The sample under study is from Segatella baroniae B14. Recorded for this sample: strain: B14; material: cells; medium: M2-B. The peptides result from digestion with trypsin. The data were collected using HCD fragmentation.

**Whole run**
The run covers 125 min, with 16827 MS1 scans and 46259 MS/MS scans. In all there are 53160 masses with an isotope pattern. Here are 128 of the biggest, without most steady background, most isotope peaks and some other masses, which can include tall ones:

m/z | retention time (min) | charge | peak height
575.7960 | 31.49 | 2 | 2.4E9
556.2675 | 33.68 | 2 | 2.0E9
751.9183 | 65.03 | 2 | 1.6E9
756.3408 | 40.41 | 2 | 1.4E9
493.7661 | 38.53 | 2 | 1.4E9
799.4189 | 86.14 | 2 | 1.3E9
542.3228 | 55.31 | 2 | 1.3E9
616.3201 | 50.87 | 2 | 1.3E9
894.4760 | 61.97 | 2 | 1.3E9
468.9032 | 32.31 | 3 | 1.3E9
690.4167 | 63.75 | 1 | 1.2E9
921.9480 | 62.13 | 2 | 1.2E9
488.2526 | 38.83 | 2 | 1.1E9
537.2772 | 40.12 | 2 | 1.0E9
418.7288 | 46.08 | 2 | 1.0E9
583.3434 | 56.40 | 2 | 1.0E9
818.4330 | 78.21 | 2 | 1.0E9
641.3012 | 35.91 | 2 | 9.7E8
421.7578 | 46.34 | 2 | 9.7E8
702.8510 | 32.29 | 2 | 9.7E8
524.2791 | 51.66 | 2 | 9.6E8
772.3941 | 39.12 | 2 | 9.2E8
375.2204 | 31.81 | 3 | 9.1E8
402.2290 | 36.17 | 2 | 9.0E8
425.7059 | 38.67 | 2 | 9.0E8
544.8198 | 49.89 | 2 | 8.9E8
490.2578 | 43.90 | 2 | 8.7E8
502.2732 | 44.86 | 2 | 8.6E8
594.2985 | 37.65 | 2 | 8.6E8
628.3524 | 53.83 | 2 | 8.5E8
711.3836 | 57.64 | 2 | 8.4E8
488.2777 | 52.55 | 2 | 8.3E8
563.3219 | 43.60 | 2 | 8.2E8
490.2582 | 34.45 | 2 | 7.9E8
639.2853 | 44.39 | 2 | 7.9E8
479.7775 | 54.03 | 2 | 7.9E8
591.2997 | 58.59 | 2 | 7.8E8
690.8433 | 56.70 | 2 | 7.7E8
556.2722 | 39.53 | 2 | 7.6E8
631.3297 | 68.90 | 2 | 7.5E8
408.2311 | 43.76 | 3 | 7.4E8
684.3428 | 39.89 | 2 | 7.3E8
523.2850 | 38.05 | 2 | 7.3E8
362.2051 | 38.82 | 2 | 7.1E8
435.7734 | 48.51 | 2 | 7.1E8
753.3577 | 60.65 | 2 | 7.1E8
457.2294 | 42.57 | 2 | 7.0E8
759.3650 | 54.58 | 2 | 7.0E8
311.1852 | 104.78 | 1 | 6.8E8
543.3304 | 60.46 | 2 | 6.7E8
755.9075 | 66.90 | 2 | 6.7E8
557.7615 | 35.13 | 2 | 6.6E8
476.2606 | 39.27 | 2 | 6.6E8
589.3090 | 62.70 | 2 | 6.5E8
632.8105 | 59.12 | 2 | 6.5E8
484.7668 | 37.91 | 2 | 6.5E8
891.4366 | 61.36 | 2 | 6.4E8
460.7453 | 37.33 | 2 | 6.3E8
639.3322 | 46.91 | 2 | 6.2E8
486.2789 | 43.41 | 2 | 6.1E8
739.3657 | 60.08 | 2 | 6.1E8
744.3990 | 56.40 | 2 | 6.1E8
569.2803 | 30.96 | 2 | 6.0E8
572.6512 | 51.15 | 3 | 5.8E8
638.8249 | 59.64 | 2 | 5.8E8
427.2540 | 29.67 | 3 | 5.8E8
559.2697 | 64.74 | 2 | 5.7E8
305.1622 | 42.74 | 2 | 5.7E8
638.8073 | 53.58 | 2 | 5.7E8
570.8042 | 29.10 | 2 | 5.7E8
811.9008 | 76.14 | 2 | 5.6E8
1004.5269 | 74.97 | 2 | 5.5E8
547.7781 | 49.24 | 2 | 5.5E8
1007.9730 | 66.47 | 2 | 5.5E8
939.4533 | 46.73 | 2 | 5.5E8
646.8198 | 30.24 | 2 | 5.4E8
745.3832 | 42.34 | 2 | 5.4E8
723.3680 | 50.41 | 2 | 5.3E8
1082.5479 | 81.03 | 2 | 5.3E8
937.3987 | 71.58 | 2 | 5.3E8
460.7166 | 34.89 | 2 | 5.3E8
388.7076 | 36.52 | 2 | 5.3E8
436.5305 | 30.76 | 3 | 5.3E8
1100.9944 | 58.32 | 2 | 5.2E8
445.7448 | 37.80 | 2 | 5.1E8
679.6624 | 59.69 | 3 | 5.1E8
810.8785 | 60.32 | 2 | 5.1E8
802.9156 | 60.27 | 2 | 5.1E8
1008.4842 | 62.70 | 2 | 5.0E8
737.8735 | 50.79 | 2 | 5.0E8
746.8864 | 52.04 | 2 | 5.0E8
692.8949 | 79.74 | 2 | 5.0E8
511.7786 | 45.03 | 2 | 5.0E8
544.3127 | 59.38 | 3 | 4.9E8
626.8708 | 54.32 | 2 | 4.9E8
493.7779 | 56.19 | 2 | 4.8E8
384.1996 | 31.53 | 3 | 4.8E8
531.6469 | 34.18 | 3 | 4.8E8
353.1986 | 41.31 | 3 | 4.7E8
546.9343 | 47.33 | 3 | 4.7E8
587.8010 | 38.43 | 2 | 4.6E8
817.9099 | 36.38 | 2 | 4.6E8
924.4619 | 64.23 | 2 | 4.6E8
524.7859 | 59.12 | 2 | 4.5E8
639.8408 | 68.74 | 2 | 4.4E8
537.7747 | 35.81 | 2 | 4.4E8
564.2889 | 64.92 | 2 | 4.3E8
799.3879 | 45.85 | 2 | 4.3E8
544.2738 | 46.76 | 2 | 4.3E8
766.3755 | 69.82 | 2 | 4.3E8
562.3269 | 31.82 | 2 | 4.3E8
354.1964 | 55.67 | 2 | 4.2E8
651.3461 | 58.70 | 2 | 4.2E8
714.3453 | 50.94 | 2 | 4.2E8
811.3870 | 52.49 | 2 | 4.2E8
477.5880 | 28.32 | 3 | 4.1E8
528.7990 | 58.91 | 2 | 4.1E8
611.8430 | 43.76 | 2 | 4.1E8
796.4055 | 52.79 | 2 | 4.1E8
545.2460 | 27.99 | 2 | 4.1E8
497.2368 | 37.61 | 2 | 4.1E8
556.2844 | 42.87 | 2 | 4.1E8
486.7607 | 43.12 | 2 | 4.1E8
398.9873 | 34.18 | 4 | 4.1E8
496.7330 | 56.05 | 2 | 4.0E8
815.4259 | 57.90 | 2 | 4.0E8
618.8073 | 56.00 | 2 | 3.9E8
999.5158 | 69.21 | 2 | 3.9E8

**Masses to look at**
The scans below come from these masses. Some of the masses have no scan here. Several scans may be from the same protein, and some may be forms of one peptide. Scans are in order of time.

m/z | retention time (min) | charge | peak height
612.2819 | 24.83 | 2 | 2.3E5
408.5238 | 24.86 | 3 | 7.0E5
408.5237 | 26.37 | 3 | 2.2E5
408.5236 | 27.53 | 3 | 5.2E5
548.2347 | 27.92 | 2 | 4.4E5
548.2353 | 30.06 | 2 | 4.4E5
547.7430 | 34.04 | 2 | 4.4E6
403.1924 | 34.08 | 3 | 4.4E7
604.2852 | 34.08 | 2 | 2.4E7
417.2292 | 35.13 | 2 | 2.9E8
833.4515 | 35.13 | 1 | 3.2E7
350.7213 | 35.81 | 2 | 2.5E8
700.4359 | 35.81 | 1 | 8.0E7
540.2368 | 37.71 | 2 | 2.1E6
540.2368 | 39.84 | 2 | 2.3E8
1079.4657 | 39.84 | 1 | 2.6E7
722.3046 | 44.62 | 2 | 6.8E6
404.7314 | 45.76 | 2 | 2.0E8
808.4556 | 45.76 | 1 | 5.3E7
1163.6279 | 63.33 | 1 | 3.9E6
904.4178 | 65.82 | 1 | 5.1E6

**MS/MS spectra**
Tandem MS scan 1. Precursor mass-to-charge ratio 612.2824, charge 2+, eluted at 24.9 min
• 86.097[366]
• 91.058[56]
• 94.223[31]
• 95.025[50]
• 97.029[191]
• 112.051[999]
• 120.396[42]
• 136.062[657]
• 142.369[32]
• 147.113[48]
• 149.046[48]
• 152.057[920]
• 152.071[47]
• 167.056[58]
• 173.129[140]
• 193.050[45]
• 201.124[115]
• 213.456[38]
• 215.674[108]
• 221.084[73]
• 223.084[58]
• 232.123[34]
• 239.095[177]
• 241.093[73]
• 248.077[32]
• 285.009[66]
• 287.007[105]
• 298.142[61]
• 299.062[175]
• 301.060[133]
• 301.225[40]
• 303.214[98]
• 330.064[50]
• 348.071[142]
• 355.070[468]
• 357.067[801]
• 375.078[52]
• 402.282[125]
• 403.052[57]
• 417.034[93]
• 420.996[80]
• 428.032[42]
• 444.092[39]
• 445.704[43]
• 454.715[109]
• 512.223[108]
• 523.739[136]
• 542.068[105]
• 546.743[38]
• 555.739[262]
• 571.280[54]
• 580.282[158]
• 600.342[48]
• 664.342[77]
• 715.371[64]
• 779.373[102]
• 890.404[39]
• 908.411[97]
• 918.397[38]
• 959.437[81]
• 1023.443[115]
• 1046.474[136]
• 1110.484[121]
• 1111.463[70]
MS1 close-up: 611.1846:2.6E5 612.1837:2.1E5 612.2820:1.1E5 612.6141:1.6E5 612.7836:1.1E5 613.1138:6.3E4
Marked peaks: y1 147.113, y2 303.214, y3 402.282, y5 664.342, y6 779.373, y7 908.411, y7++ 454.715, y8 1023.443, y8++ 512.223, y9 1110.484, y9++ 555.739, b2 201.124, y6-CH4SO 715.371, y7-H2O 890.404, y7-H2O++ 445.704, y9-CH4SO 1046.474, y9-CH4SO++ 523.739, y9-H2O++ 546.743, b3-H2O 298.142, a2 173.129, p-CH4SO++ 580.282, imm. L/I 86.097
Proposed peptides:
* LSDEDM[Oxidation]DVRK	99%

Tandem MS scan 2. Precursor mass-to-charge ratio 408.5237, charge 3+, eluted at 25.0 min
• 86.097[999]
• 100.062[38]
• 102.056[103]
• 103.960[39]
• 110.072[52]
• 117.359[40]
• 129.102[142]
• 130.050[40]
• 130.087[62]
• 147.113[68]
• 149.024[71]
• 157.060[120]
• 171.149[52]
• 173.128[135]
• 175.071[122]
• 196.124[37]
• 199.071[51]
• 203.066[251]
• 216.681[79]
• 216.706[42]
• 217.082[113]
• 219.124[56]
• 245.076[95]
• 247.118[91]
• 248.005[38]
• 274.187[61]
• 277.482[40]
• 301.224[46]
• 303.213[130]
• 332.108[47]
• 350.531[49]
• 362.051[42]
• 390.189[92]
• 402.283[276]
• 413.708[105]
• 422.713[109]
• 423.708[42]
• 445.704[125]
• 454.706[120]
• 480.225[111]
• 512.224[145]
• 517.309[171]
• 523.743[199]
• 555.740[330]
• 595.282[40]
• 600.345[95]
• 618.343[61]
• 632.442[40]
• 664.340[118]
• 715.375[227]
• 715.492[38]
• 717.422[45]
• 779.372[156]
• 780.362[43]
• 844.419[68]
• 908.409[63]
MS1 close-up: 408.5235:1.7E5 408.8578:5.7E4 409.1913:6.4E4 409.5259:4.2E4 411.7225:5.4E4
Same neutral mass as scan 1, at another charge and at about the same time. Shared peaks include scan 1's y2, y3, y5, y6, y7, y7++, y8++ and y9++.
Marked peaks: y1 147.113, y2 303.213, y3 402.283, y4 517.309, y5 664.340, y6 779.372, y6++ 390.189, y7 908.409, y7++ 454.706, y8++ 512.224, y9++ 555.740, y1-H2O 129.102, y1-NH3 130.087, y5-CH4SO 600.345, y6-CH4SO 715.375, y7-CH4SO 844.419, y7-CH4SO++ 422.713, y7-H2O++ 445.704, y8-CH4SO++ 480.225, y9-CH4SO++ 523.743, a2 173.128, int. SD-CO 175.071, int. SD 203.066, int. DE-CO 217.082, int. DE 245.076, int. SDE 332.108, imm. L/I 86.097, imm. E 102.056
Proposed peptides:
* LSDEDM[Oxidation]DVRK	99%

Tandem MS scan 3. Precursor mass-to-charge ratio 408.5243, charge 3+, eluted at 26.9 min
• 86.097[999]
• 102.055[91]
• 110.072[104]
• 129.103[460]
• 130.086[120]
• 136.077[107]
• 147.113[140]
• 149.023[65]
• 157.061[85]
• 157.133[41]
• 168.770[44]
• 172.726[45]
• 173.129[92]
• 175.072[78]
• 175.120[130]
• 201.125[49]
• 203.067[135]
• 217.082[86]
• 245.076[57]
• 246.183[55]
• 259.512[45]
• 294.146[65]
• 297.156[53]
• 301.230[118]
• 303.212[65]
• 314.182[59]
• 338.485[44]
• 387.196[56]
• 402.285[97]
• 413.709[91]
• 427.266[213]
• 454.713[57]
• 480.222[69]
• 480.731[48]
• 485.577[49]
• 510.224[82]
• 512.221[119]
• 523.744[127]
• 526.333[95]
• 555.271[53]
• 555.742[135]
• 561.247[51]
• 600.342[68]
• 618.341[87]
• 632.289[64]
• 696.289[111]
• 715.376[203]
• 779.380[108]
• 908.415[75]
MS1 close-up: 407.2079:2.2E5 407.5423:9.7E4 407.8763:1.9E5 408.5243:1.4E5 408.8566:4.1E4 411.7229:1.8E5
The same neutral mass as scan 1, at another charge, but 2 min later. The peaks in common include scan 1's y1, y2, y3, y6, y7, y7++, y8++ and y9++.
Marked peaks: y1 147.113, y2 303.212, y3 402.285, y6 779.380, y7 908.415, y7++ 454.713, y8++ 512.221, y9++ 555.742, b2 201.125, y1-H2O 129.103, y1-NH3 130.086, y6-CH4SO 715.376, y9-CH4SO++ 523.744, a2 173.129, imm. L/I 86.097, imm. E 102.055
Proposed peptides:
* LSDEDM[Oxidation]DVRK	99%
Likely also present: KGQLVADSEM[Oxidation]K [z=3] - b3 314.182, b4 427.266, y4 510.224, b5 526.333, y6 696.289

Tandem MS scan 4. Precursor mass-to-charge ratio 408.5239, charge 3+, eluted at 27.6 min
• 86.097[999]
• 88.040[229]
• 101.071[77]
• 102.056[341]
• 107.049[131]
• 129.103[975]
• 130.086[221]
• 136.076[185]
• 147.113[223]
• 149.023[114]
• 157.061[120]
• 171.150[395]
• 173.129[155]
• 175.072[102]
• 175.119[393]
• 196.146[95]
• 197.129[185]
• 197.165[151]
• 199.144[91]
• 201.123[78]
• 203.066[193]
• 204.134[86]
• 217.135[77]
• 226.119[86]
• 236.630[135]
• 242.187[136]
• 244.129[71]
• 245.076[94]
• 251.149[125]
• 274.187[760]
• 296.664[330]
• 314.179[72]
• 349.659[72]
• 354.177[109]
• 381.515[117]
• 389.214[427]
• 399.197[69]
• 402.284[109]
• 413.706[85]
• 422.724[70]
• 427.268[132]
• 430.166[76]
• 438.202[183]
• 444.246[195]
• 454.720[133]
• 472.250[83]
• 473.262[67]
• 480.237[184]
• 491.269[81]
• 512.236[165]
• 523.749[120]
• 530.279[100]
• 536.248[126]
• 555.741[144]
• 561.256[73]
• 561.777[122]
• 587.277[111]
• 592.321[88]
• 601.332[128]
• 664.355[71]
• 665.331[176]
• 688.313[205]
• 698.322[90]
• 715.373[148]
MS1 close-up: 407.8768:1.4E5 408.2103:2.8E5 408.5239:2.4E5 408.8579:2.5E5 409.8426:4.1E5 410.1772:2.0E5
Marked peaks: y1 175.119, y2 274.187, y3 389.214, y4 536.248, b2 242.187, b4 444.246, b6 688.313, y4-CH4SO 472.250, y5-CH4SO 587.277, imm. L/I 86.097, imm. D 88.040, imm. E 102.056
Proposed peptides:
* KLSDEDM[Oxidation]DVR	99%

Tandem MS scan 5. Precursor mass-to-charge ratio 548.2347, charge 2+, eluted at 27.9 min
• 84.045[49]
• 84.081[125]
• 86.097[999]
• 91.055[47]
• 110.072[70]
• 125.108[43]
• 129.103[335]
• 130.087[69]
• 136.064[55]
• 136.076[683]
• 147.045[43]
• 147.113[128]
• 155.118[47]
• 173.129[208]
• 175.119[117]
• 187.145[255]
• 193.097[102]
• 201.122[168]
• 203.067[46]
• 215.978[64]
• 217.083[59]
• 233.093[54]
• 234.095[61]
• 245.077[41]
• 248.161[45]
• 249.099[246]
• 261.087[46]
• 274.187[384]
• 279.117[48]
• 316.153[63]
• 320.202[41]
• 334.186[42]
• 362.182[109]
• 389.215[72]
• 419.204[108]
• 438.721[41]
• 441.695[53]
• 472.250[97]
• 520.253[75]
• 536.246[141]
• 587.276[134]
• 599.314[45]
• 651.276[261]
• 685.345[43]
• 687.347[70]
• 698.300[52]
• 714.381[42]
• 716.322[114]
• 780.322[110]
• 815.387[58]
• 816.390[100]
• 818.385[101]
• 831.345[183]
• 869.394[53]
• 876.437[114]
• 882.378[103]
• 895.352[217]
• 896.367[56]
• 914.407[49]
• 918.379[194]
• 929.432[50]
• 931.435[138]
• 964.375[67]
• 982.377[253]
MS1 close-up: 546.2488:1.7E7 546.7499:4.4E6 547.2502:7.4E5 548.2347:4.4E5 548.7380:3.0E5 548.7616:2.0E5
Against scan 2, the neutral mass is about 128.09 Da lighter. Moved by the same mass: that scan's y2 to 175.119 (y1 here), y3 to 274.187 (y2 here), y4 to 389.215 (y3 here), y5 to 536.246 (y4 here), y6 to 651.276 (y5 here).
Marked peaks: y1 175.119, y2 274.187, y3 389.215, y4 536.246, y5 651.276, y6 780.322, y7 895.352, y8 982.377, b2 201.122, b3 316.153, y4-CH4SO 472.250, y5-CH4SO 587.276, y6-CH4SO 716.322, y7-CH4SO 831.345, y8-CH4SO 918.379, y8-H2O 964.375, a2 173.129, imm. E-H2O 84.045, imm. L/I 86.097
Proposed peptides:
* LSDEDM[Oxidation]DVR	99%

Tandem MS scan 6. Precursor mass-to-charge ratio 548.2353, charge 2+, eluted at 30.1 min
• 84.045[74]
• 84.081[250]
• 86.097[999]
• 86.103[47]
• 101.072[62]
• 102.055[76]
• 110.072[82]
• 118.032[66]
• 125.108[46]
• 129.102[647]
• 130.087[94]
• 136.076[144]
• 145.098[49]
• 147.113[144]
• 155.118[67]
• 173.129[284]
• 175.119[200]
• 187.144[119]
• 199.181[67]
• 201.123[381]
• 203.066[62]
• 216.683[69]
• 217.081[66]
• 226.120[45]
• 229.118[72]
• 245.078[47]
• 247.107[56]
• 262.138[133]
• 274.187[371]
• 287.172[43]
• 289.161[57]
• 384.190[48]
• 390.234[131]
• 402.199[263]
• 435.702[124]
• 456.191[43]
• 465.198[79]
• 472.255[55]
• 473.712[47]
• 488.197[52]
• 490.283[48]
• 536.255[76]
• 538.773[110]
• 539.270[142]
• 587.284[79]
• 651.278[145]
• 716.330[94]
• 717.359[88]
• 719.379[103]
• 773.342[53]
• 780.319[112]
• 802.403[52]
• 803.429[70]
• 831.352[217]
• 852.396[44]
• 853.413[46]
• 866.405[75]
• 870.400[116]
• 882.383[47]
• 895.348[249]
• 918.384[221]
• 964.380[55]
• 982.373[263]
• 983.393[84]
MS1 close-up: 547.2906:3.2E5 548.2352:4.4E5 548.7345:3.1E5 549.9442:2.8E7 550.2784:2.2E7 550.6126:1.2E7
The same precursor as scan 5, but 2 min later. Recurring here: scan 5's b2, y1, y2, y4, y5, y6, y7 and y8.
Marked peaks: y1 175.119, y2 274.187, y4 536.255, y5 651.278, y6 780.319, y7 895.348, y8 982.373, b2 201.123, y4-CH4SO 472.255, y7-CH4SO 831.352, y8-CH4SO 918.384, a2 173.129, imm. E-H2O 84.045, imm. L/I 86.097, imm. E 102.055
Proposed peptides:
* LSDEDM[Oxidation]DVR	99%

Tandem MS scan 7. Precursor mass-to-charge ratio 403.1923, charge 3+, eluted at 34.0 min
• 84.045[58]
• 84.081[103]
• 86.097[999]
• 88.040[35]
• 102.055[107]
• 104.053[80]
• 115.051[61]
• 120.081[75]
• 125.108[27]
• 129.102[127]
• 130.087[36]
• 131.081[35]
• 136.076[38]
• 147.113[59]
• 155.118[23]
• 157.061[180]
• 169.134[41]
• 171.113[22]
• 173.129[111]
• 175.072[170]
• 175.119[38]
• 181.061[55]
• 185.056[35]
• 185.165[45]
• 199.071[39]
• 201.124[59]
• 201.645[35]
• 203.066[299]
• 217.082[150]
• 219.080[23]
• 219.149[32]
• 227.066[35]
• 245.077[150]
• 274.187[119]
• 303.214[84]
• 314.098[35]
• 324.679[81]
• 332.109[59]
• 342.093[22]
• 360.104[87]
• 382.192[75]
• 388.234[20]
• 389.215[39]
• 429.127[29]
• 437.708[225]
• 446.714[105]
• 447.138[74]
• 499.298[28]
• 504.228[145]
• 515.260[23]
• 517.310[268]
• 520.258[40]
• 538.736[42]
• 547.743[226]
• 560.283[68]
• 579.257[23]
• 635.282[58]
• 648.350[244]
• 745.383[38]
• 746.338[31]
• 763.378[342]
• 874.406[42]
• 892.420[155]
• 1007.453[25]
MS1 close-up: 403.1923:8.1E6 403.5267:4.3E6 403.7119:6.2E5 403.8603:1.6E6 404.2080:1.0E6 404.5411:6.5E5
Relative to scan 2, the neutral mass is about 15.99 Da lighter. Recurring here: that scan's y1, y2 and y4. Moved by the same mass, divided by the ion's charge: that scan's y5 to 648.350, y6 to 763.378, y6++ to 382.192, y7 to 892.420, y7++ to 446.714.
Marked peaks: y1 147.113, y2 303.214, y3++ 201.645, y4 517.310, y5 648.350, y5++ 324.679, y6 763.378, y6++ 382.192, y7 892.420, y7++ 446.714, y8 1007.453, y8++ 504.228, y9++ 547.743, b2 201.124, y1-H2O 129.102, y1-NH3 130.087, y4-H2O 499.298, y7-H2O 874.406, y7-H2O++ 437.708, y9-H2O++ 538.736, a2 173.129, int. SD-CO 175.072, int. SD-H2O 185.056, int. SD 203.066, int. DE-CO 217.082, int. DE-H2O 227.066, int. DE 245.077, int. SDE-H2O 314.098, int. SDE 332.109, int. DED-H2O 342.093, int. DED 360.104, int. SDED 447.138, imm. E-H2O 84.045, imm. K-NH3 84.081, imm. L/I 86.097, imm. D 88.040, imm. E 102.055, imm. M 104.053
Proposed peptides:
* LSDEDMDVRK	99%

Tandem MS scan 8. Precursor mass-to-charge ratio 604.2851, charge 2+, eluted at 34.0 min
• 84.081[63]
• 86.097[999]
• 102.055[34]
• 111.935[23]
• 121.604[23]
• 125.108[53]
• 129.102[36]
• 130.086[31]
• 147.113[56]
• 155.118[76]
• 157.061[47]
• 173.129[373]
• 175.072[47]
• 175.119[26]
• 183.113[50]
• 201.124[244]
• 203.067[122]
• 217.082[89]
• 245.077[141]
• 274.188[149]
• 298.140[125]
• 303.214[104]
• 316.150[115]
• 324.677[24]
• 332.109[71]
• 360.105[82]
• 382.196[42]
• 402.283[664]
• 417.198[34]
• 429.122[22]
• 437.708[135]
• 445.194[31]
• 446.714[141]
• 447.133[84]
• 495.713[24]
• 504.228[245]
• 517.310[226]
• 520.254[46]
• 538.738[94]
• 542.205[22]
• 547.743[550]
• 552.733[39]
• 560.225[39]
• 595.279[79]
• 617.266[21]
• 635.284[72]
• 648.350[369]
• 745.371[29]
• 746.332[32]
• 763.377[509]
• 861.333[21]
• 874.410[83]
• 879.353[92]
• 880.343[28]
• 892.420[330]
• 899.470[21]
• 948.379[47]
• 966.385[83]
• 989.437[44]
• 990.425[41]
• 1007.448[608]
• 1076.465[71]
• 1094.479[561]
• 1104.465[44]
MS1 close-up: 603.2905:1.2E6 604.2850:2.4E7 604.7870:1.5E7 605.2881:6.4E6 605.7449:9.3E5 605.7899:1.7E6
Same neutral mass as scan 7, in a different charge state and at about the same time. Recurring here: scan 7's y5++, y6, y6++, y7, y7++, y8, y8++ and y9++.
Marked peaks: y1 147.113, y2 303.214, y3 402.283, y4 517.310, y5 648.350, y5++ 324.677, y6 763.377, y6++ 382.196, y7 892.420, y7++ 446.714, y8 1007.448, y8++ 504.228, y9 1094.479, y9++ 547.743, b2 201.124, b3 316.150, b4 445.194, b5 560.225, y1-H2O 129.102, y1-NH3 130.086, y6-H2O 745.371, y7-H2O 874.410, y7-H2O++ 437.708, y8-H2O 989.437, y8-NH3 990.425, y8-NH3++ 495.713, y9-H2O 1076.465, y9-H2O++ 538.738, b2-H2O 183.113, b3-H2O 298.140, b5-H2O 542.205, a2 173.129, a4 417.198, p-H2O++ 595.279, int. SD-CO 175.072, int. SD 203.067, int. DE-CO 217.082, int. DE 245.077, int. SDE 332.109, int. DED 360.105, int. SDED 447.133, imm. K-NH3 84.081, imm. L/I 86.097, imm. E 102.055
Proposed peptides:
* LSDEDMDVRK	99%

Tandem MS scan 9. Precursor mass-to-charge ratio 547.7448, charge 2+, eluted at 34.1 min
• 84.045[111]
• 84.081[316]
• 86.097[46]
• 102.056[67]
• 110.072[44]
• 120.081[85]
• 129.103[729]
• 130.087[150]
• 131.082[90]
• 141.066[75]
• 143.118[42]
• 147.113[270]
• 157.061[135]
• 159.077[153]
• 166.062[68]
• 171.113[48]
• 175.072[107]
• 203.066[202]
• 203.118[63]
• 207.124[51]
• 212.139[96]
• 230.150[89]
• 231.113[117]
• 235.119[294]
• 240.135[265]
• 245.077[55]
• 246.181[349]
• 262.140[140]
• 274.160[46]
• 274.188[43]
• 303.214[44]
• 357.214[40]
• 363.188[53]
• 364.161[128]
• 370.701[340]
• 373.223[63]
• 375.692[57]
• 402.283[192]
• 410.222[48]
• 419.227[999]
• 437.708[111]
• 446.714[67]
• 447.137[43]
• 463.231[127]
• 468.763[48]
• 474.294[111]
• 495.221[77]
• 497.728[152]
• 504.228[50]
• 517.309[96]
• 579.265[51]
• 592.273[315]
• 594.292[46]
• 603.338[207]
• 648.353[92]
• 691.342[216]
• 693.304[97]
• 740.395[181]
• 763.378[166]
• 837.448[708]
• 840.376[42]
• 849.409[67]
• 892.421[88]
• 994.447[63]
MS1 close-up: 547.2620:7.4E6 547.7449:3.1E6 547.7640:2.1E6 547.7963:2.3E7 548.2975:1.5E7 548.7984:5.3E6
Relative to scan 7, this peptide measures about 113.08 Da lighter. The peaks in common include scan 7's y1, y2, y4, y5, y6, y7, y7++ and y8++.
Marked peaks: y1 147.113, y2 303.214, y3 402.283, y4 517.309, y5 648.353, y6 763.378, y7 892.421, y7++ 446.714, y8++ 504.228, b2 203.066, b4 447.137, y1-H2O 129.103, y1-NH3 130.087, y7-H2O++ 437.708, y8-H2O++ 495.221, a2 175.072, imm. E-H2O 84.045, imm. K-NH3 84.081, imm. E 102.056
Proposed peptides:
* SDEDMDVRK	99%

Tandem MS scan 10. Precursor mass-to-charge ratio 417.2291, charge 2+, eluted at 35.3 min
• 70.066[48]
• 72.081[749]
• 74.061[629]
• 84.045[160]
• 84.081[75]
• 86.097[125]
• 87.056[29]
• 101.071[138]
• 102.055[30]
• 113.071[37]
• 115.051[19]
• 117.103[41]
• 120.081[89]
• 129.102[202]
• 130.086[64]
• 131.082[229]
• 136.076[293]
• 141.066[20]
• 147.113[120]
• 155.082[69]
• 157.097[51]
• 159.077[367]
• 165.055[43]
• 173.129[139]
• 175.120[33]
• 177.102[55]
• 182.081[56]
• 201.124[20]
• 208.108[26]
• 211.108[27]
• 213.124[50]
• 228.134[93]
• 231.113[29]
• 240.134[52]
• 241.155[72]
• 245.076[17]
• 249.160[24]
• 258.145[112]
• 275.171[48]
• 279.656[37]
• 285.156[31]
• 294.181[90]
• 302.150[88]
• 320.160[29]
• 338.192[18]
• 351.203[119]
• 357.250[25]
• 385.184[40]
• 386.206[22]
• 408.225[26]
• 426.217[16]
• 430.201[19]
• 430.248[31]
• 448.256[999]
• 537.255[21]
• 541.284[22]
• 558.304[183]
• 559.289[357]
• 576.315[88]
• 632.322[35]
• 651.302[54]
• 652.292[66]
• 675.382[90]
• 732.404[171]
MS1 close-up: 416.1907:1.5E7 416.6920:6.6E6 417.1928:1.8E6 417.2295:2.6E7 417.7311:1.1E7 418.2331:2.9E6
Marked peaks: y1 147.113, y2 294.181, y3 351.203, y4 448.256, y5 576.315, y6 675.382, y6++ 338.192, y7 732.404, b2 159.077, b3 258.145, b4 386.206, y1-H2O 129.102, y1-NH3 130.086, y4-H2O 430.248, y5-NH3 559.289, b2-H2O 141.066, b3-H2O 240.134, a1 74.061, a2 131.082, p-H2O++ 408.225, int. PG 155.082, int. GV 157.097, int. VQ 228.134, int. GVQ 285.156, int. PGF 302.150, imm. P 70.066, imm. V 72.081, imm. Q-NH3 84.045, imm. K-NH3 84.081, imm. Q 101.071, imm. F 120.081
Proposed peptides:
* TGVQPGFK	99%

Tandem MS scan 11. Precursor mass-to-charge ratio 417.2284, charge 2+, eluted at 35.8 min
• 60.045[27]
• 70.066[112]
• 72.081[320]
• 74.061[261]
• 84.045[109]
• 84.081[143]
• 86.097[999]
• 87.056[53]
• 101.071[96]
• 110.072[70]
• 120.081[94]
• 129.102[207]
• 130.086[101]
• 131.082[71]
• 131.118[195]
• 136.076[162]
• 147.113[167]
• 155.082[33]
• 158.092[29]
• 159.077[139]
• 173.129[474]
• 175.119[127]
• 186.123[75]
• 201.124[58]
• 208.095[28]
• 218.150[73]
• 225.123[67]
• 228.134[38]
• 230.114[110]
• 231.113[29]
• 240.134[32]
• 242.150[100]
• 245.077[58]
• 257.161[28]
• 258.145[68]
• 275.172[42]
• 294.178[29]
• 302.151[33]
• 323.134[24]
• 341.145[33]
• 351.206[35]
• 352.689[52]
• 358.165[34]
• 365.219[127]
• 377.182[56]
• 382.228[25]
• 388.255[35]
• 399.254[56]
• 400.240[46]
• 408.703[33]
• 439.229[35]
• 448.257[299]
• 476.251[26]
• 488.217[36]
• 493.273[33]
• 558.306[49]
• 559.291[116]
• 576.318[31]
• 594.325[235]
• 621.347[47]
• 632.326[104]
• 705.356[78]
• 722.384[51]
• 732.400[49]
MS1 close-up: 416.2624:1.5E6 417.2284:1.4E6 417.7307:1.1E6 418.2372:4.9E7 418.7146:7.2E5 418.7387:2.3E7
The same precursor as scan 10 and at about the same time. The peaks in common include that scan's b2, b3, y1, y2, y3, y4, y5 and y7.
Marked peaks: y1 147.113, y2 294.178, y3 351.206, y4 448.257, y5 576.318, y7 732.400, b2 159.077, b3 258.145, y1-H2O 129.102, y1-NH3 130.086, y5-NH3 559.291, b3-H2O 240.134, a1 74.061, a2 131.082, int. PGF 302.151, imm. P 70.066, imm. V 72.081, imm. Q-NH3 84.045, imm. K-NH3 84.081, imm. Q 101.071, imm. F 120.081
Proposed peptides:
* TGVQPGFK	99%

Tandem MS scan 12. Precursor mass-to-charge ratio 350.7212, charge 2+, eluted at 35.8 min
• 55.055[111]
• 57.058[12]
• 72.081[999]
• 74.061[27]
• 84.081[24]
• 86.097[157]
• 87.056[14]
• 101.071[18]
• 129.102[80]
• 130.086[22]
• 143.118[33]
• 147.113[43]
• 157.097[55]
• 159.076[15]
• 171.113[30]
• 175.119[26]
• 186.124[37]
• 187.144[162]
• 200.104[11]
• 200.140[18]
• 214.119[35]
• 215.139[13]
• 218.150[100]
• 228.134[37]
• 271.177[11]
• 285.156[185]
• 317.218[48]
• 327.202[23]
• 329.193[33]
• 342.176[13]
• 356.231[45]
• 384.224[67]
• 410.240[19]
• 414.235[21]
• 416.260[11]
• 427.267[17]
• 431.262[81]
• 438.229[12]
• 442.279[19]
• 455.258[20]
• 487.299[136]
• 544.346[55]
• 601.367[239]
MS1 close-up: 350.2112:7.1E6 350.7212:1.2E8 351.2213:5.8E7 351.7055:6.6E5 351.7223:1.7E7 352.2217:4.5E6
Marked peaks: y1 147.113, y2 218.150, y3 317.218, y4 431.262, y5 544.346, y6 601.367, b2 157.097, b4 384.224, y1-NH3 130.086, y2-H2O 200.140, y4-NH3 414.235, a2 129.102, a4 356.231, int. GI-CO 143.118, int. GI 171.113, int. NV-CO 186.124, int. NV 214.119, int. IN 228.134, int. GIN 285.156, int. INV 327.202, imm. V 72.081, imm. K-NH3 84.081, imm. L/I 86.097, imm. N 87.056
Proposed peptides:
* VGINVAK	99%

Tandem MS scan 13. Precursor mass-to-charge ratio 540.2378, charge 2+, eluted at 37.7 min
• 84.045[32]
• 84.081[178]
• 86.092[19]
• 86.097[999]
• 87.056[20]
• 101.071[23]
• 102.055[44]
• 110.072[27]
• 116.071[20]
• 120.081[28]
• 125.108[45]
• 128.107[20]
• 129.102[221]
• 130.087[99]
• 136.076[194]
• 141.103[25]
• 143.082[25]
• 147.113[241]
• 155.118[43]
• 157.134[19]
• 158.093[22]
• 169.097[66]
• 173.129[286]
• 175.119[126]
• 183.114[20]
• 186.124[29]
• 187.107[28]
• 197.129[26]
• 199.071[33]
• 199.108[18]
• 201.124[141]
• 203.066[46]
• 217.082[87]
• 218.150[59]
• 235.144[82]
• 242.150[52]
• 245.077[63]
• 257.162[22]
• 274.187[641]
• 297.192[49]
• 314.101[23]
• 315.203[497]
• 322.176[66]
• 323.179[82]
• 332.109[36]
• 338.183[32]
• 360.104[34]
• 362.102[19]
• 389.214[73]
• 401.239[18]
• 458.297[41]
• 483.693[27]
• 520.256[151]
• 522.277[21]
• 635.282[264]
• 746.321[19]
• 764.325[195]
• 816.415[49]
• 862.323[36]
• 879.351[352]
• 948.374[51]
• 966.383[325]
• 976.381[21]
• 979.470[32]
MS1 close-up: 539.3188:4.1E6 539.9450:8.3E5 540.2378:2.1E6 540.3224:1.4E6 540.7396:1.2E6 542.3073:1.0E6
Compared with scan 5, the neutral mass is about 15.99 Da lighter. The peaks in common include that scan's b2, y1, y2 and y3. Shifted by that mass: that scan's y4 to 520.256, y5 to 635.282, y6 to 764.325, y7 to 879.351, y8 to 966.383.
Marked peaks: y1 175.119, y2 274.187, y3 389.214, y4 520.256, y5 635.282, y6 764.325, y7 879.351, y8 966.383, y8++ 483.693, b2 201.124, y1-NH3 158.093, y2-NH3 257.162, y6-H2O 746.321, y7-NH3 862.323, y8-H2O 948.374, b2-H2O 183.114, a2 173.129, int. SD 203.066, int. DE-CO 217.082, int. DE 245.077, int. SDE-H2O 314.101, int. SDE 332.109, int. DED 360.104, int. DMD 362.102, imm. E-H2O 84.045, imm. L/I 86.097, imm. E 102.055
Proposed peptides:
* LSDEDMDVR	99%

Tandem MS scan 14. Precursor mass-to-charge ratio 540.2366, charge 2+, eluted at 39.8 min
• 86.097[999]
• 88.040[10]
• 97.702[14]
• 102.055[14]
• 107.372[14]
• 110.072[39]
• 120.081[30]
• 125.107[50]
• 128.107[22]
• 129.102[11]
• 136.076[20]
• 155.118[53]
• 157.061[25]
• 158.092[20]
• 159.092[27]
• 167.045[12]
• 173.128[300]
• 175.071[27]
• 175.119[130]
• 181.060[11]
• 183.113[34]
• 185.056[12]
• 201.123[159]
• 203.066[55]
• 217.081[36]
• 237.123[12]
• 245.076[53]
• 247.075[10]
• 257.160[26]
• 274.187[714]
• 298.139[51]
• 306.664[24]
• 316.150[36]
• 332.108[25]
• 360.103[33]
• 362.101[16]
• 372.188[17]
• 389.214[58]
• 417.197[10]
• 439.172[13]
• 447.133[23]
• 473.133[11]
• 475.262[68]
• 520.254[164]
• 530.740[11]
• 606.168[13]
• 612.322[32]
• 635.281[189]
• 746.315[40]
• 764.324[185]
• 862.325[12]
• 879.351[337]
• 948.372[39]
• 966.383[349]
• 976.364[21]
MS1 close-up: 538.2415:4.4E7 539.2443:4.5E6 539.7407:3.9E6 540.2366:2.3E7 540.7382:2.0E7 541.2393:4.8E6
Same precursor as scan 13, but 2 min later. The peaks in common include that scan's y1, y2, y3, y4, y5, y6, y7 and y8.
Marked peaks: y1 175.119, y2 274.187, y3 389.214, y4 520.254, y5 635.281, y6 764.324, y7 879.351, y8 966.383, b2 201.123, b3 316.150, y1-NH3 158.092, y2-NH3 257.160, y3-NH3 372.188, y6-H2O 746.315, y7-NH3 862.325, y8-H2O 948.372, b2-H2O 183.113, b3-H2O 298.139, a2 173.128, int. SD-CO 175.071, int. SD-H2O 185.056, int. SD 203.066, int. DE-CO 217.081, int. DE 245.076, int. DM 247.075, int. SDE 332.108, int. DED 360.103, int. DMD 362.101, int. SDED 447.133, imm. L/I 86.097, imm. D 88.040, imm. E 102.055
Proposed peptides:
* LSDEDMDVR	99%

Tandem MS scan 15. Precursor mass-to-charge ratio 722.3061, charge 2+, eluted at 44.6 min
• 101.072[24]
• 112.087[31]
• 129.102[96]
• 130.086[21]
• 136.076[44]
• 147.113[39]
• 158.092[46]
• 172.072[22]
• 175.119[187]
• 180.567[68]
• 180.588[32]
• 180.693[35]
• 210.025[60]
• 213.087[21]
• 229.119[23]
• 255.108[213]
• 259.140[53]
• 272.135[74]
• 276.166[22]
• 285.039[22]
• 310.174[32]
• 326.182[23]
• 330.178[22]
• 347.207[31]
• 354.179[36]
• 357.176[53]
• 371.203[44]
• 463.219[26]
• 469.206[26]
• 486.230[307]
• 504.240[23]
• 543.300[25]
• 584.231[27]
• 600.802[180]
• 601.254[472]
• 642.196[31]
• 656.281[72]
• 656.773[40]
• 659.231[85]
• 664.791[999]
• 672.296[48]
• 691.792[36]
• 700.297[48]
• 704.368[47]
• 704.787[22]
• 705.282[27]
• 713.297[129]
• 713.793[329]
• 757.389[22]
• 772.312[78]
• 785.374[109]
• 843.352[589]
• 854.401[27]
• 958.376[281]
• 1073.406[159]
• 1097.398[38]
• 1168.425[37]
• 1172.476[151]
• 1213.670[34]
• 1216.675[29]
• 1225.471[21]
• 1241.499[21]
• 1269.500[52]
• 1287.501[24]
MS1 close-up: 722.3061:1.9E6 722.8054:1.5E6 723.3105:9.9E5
Marked peaks: none
Proposed peptides: no confident match

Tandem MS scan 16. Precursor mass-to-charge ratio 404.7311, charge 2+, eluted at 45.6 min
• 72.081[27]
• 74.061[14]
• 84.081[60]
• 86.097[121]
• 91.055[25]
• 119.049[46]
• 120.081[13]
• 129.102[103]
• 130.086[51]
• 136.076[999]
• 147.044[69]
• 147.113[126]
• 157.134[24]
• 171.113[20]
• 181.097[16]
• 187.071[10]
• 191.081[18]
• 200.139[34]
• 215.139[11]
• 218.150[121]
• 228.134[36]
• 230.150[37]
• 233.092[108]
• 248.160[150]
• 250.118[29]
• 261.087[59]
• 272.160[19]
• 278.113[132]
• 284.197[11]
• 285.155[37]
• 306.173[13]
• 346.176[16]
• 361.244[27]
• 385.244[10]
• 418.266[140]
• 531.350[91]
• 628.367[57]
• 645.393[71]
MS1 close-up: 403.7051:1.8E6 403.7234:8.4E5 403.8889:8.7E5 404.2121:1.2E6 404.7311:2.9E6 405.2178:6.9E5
Marked peaks: y1 147.113, y2 248.160, y3 361.244, y4 418.266, y5 531.350, y6 645.393, b2 278.113, y1-H2O 129.102, y1-NH3 130.086, y2-H2O 230.150, y6-NH3 628.367, b2-NH3 261.087, a2 250.118, int. IG 171.113, int. NI-CO 200.139, int. LT 215.139, int. NI 228.134, int. GLT 272.160, int. IGL 284.197, int. NIG 285.155, int. IGLT 385.244, imm. T 74.061, imm. K-NH3 84.081, imm. L/I 86.097, imm. Y 136.076
Proposed peptides:
* YNIGLTK	95%

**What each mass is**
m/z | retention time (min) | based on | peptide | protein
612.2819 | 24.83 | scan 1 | LSDEDM[Oxidation]DVRK | Outer membrane protein beta-barrel domain-containing protein (D8DWQ2)
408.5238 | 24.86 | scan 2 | LSDEDM[Oxidation]DVRK | Outer membrane protein beta-barrel domain-containing protein (D8DWQ2)
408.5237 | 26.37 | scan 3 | LSDEDM[Oxidation]DVRK | Outer membrane protein beta-barrel domain-containing protein (D8DWQ2)
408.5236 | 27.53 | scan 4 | KLSDEDM[Oxidation]DVR | Outer membrane protein beta-barrel domain-containing protein (D8DWQ2)
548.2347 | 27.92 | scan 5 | LSDEDM[Oxidation]DVR | Outer membrane protein beta-barrel domain-containing protein (D8DWQ2)
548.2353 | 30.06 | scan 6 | LSDEDM[Oxidation]DVR | Outer membrane protein beta-barrel domain-containing protein (D8DWQ2)
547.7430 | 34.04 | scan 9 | SDEDMDVRK | Outer membrane protein beta-barrel domain-containing protein (D8DWQ2)
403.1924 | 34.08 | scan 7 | LSDEDMDVRK | Outer membrane protein beta-barrel domain-containing protein (D8DWQ2)
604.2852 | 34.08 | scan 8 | LSDEDMDVRK | Outer membrane protein beta-barrel domain-containing protein (D8DWQ2)
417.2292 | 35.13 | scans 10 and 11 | TGVQPGFK | Outer membrane protein beta-barrel domain-containing protein (D8DWQ2)
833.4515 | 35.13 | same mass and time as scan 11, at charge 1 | TGVQPGFK | Outer membrane protein beta-barrel domain-containing protein (D8DWQ2)
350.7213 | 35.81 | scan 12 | VGINVAK | Outer membrane protein beta-barrel domain-containing protein (D8DWQ2)
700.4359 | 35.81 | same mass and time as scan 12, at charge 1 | VGINVAK | Outer membrane protein beta-barrel domain-containing protein (D8DWQ2)
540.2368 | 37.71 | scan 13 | LSDEDMDVR | Outer membrane protein beta-barrel domain-containing protein (D8DWQ2)
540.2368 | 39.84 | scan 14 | LSDEDMDVR | Outer membrane protein beta-barrel domain-containing protein (D8DWQ2)
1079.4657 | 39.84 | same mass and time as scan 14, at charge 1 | LSDEDMDVR | Outer membrane protein beta-barrel domain-containing protein (D8DWQ2)
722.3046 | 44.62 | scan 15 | not assigned | -
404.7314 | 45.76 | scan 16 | YNIGLTK | Outer membrane protein beta-barrel domain-containing protein (D8DWQ2)
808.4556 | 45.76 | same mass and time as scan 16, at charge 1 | YNIGLTK | Outer membrane protein beta-barrel domain-containing protein (D8DWQ2)
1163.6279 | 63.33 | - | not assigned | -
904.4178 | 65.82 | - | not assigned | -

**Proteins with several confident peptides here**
- Scans 1, 2, 3, 4, 5, 6, 7, 8, 9, 10, 11, 12, 13, 14 and 16: 7 peptides of Outer membrane protein beta-barrel domain-containing protein (PBR_1308, D8DWQ2, Segatella baroniae). These scans cover residues 47-53, 118-135 and 157-163 of its 185 residues.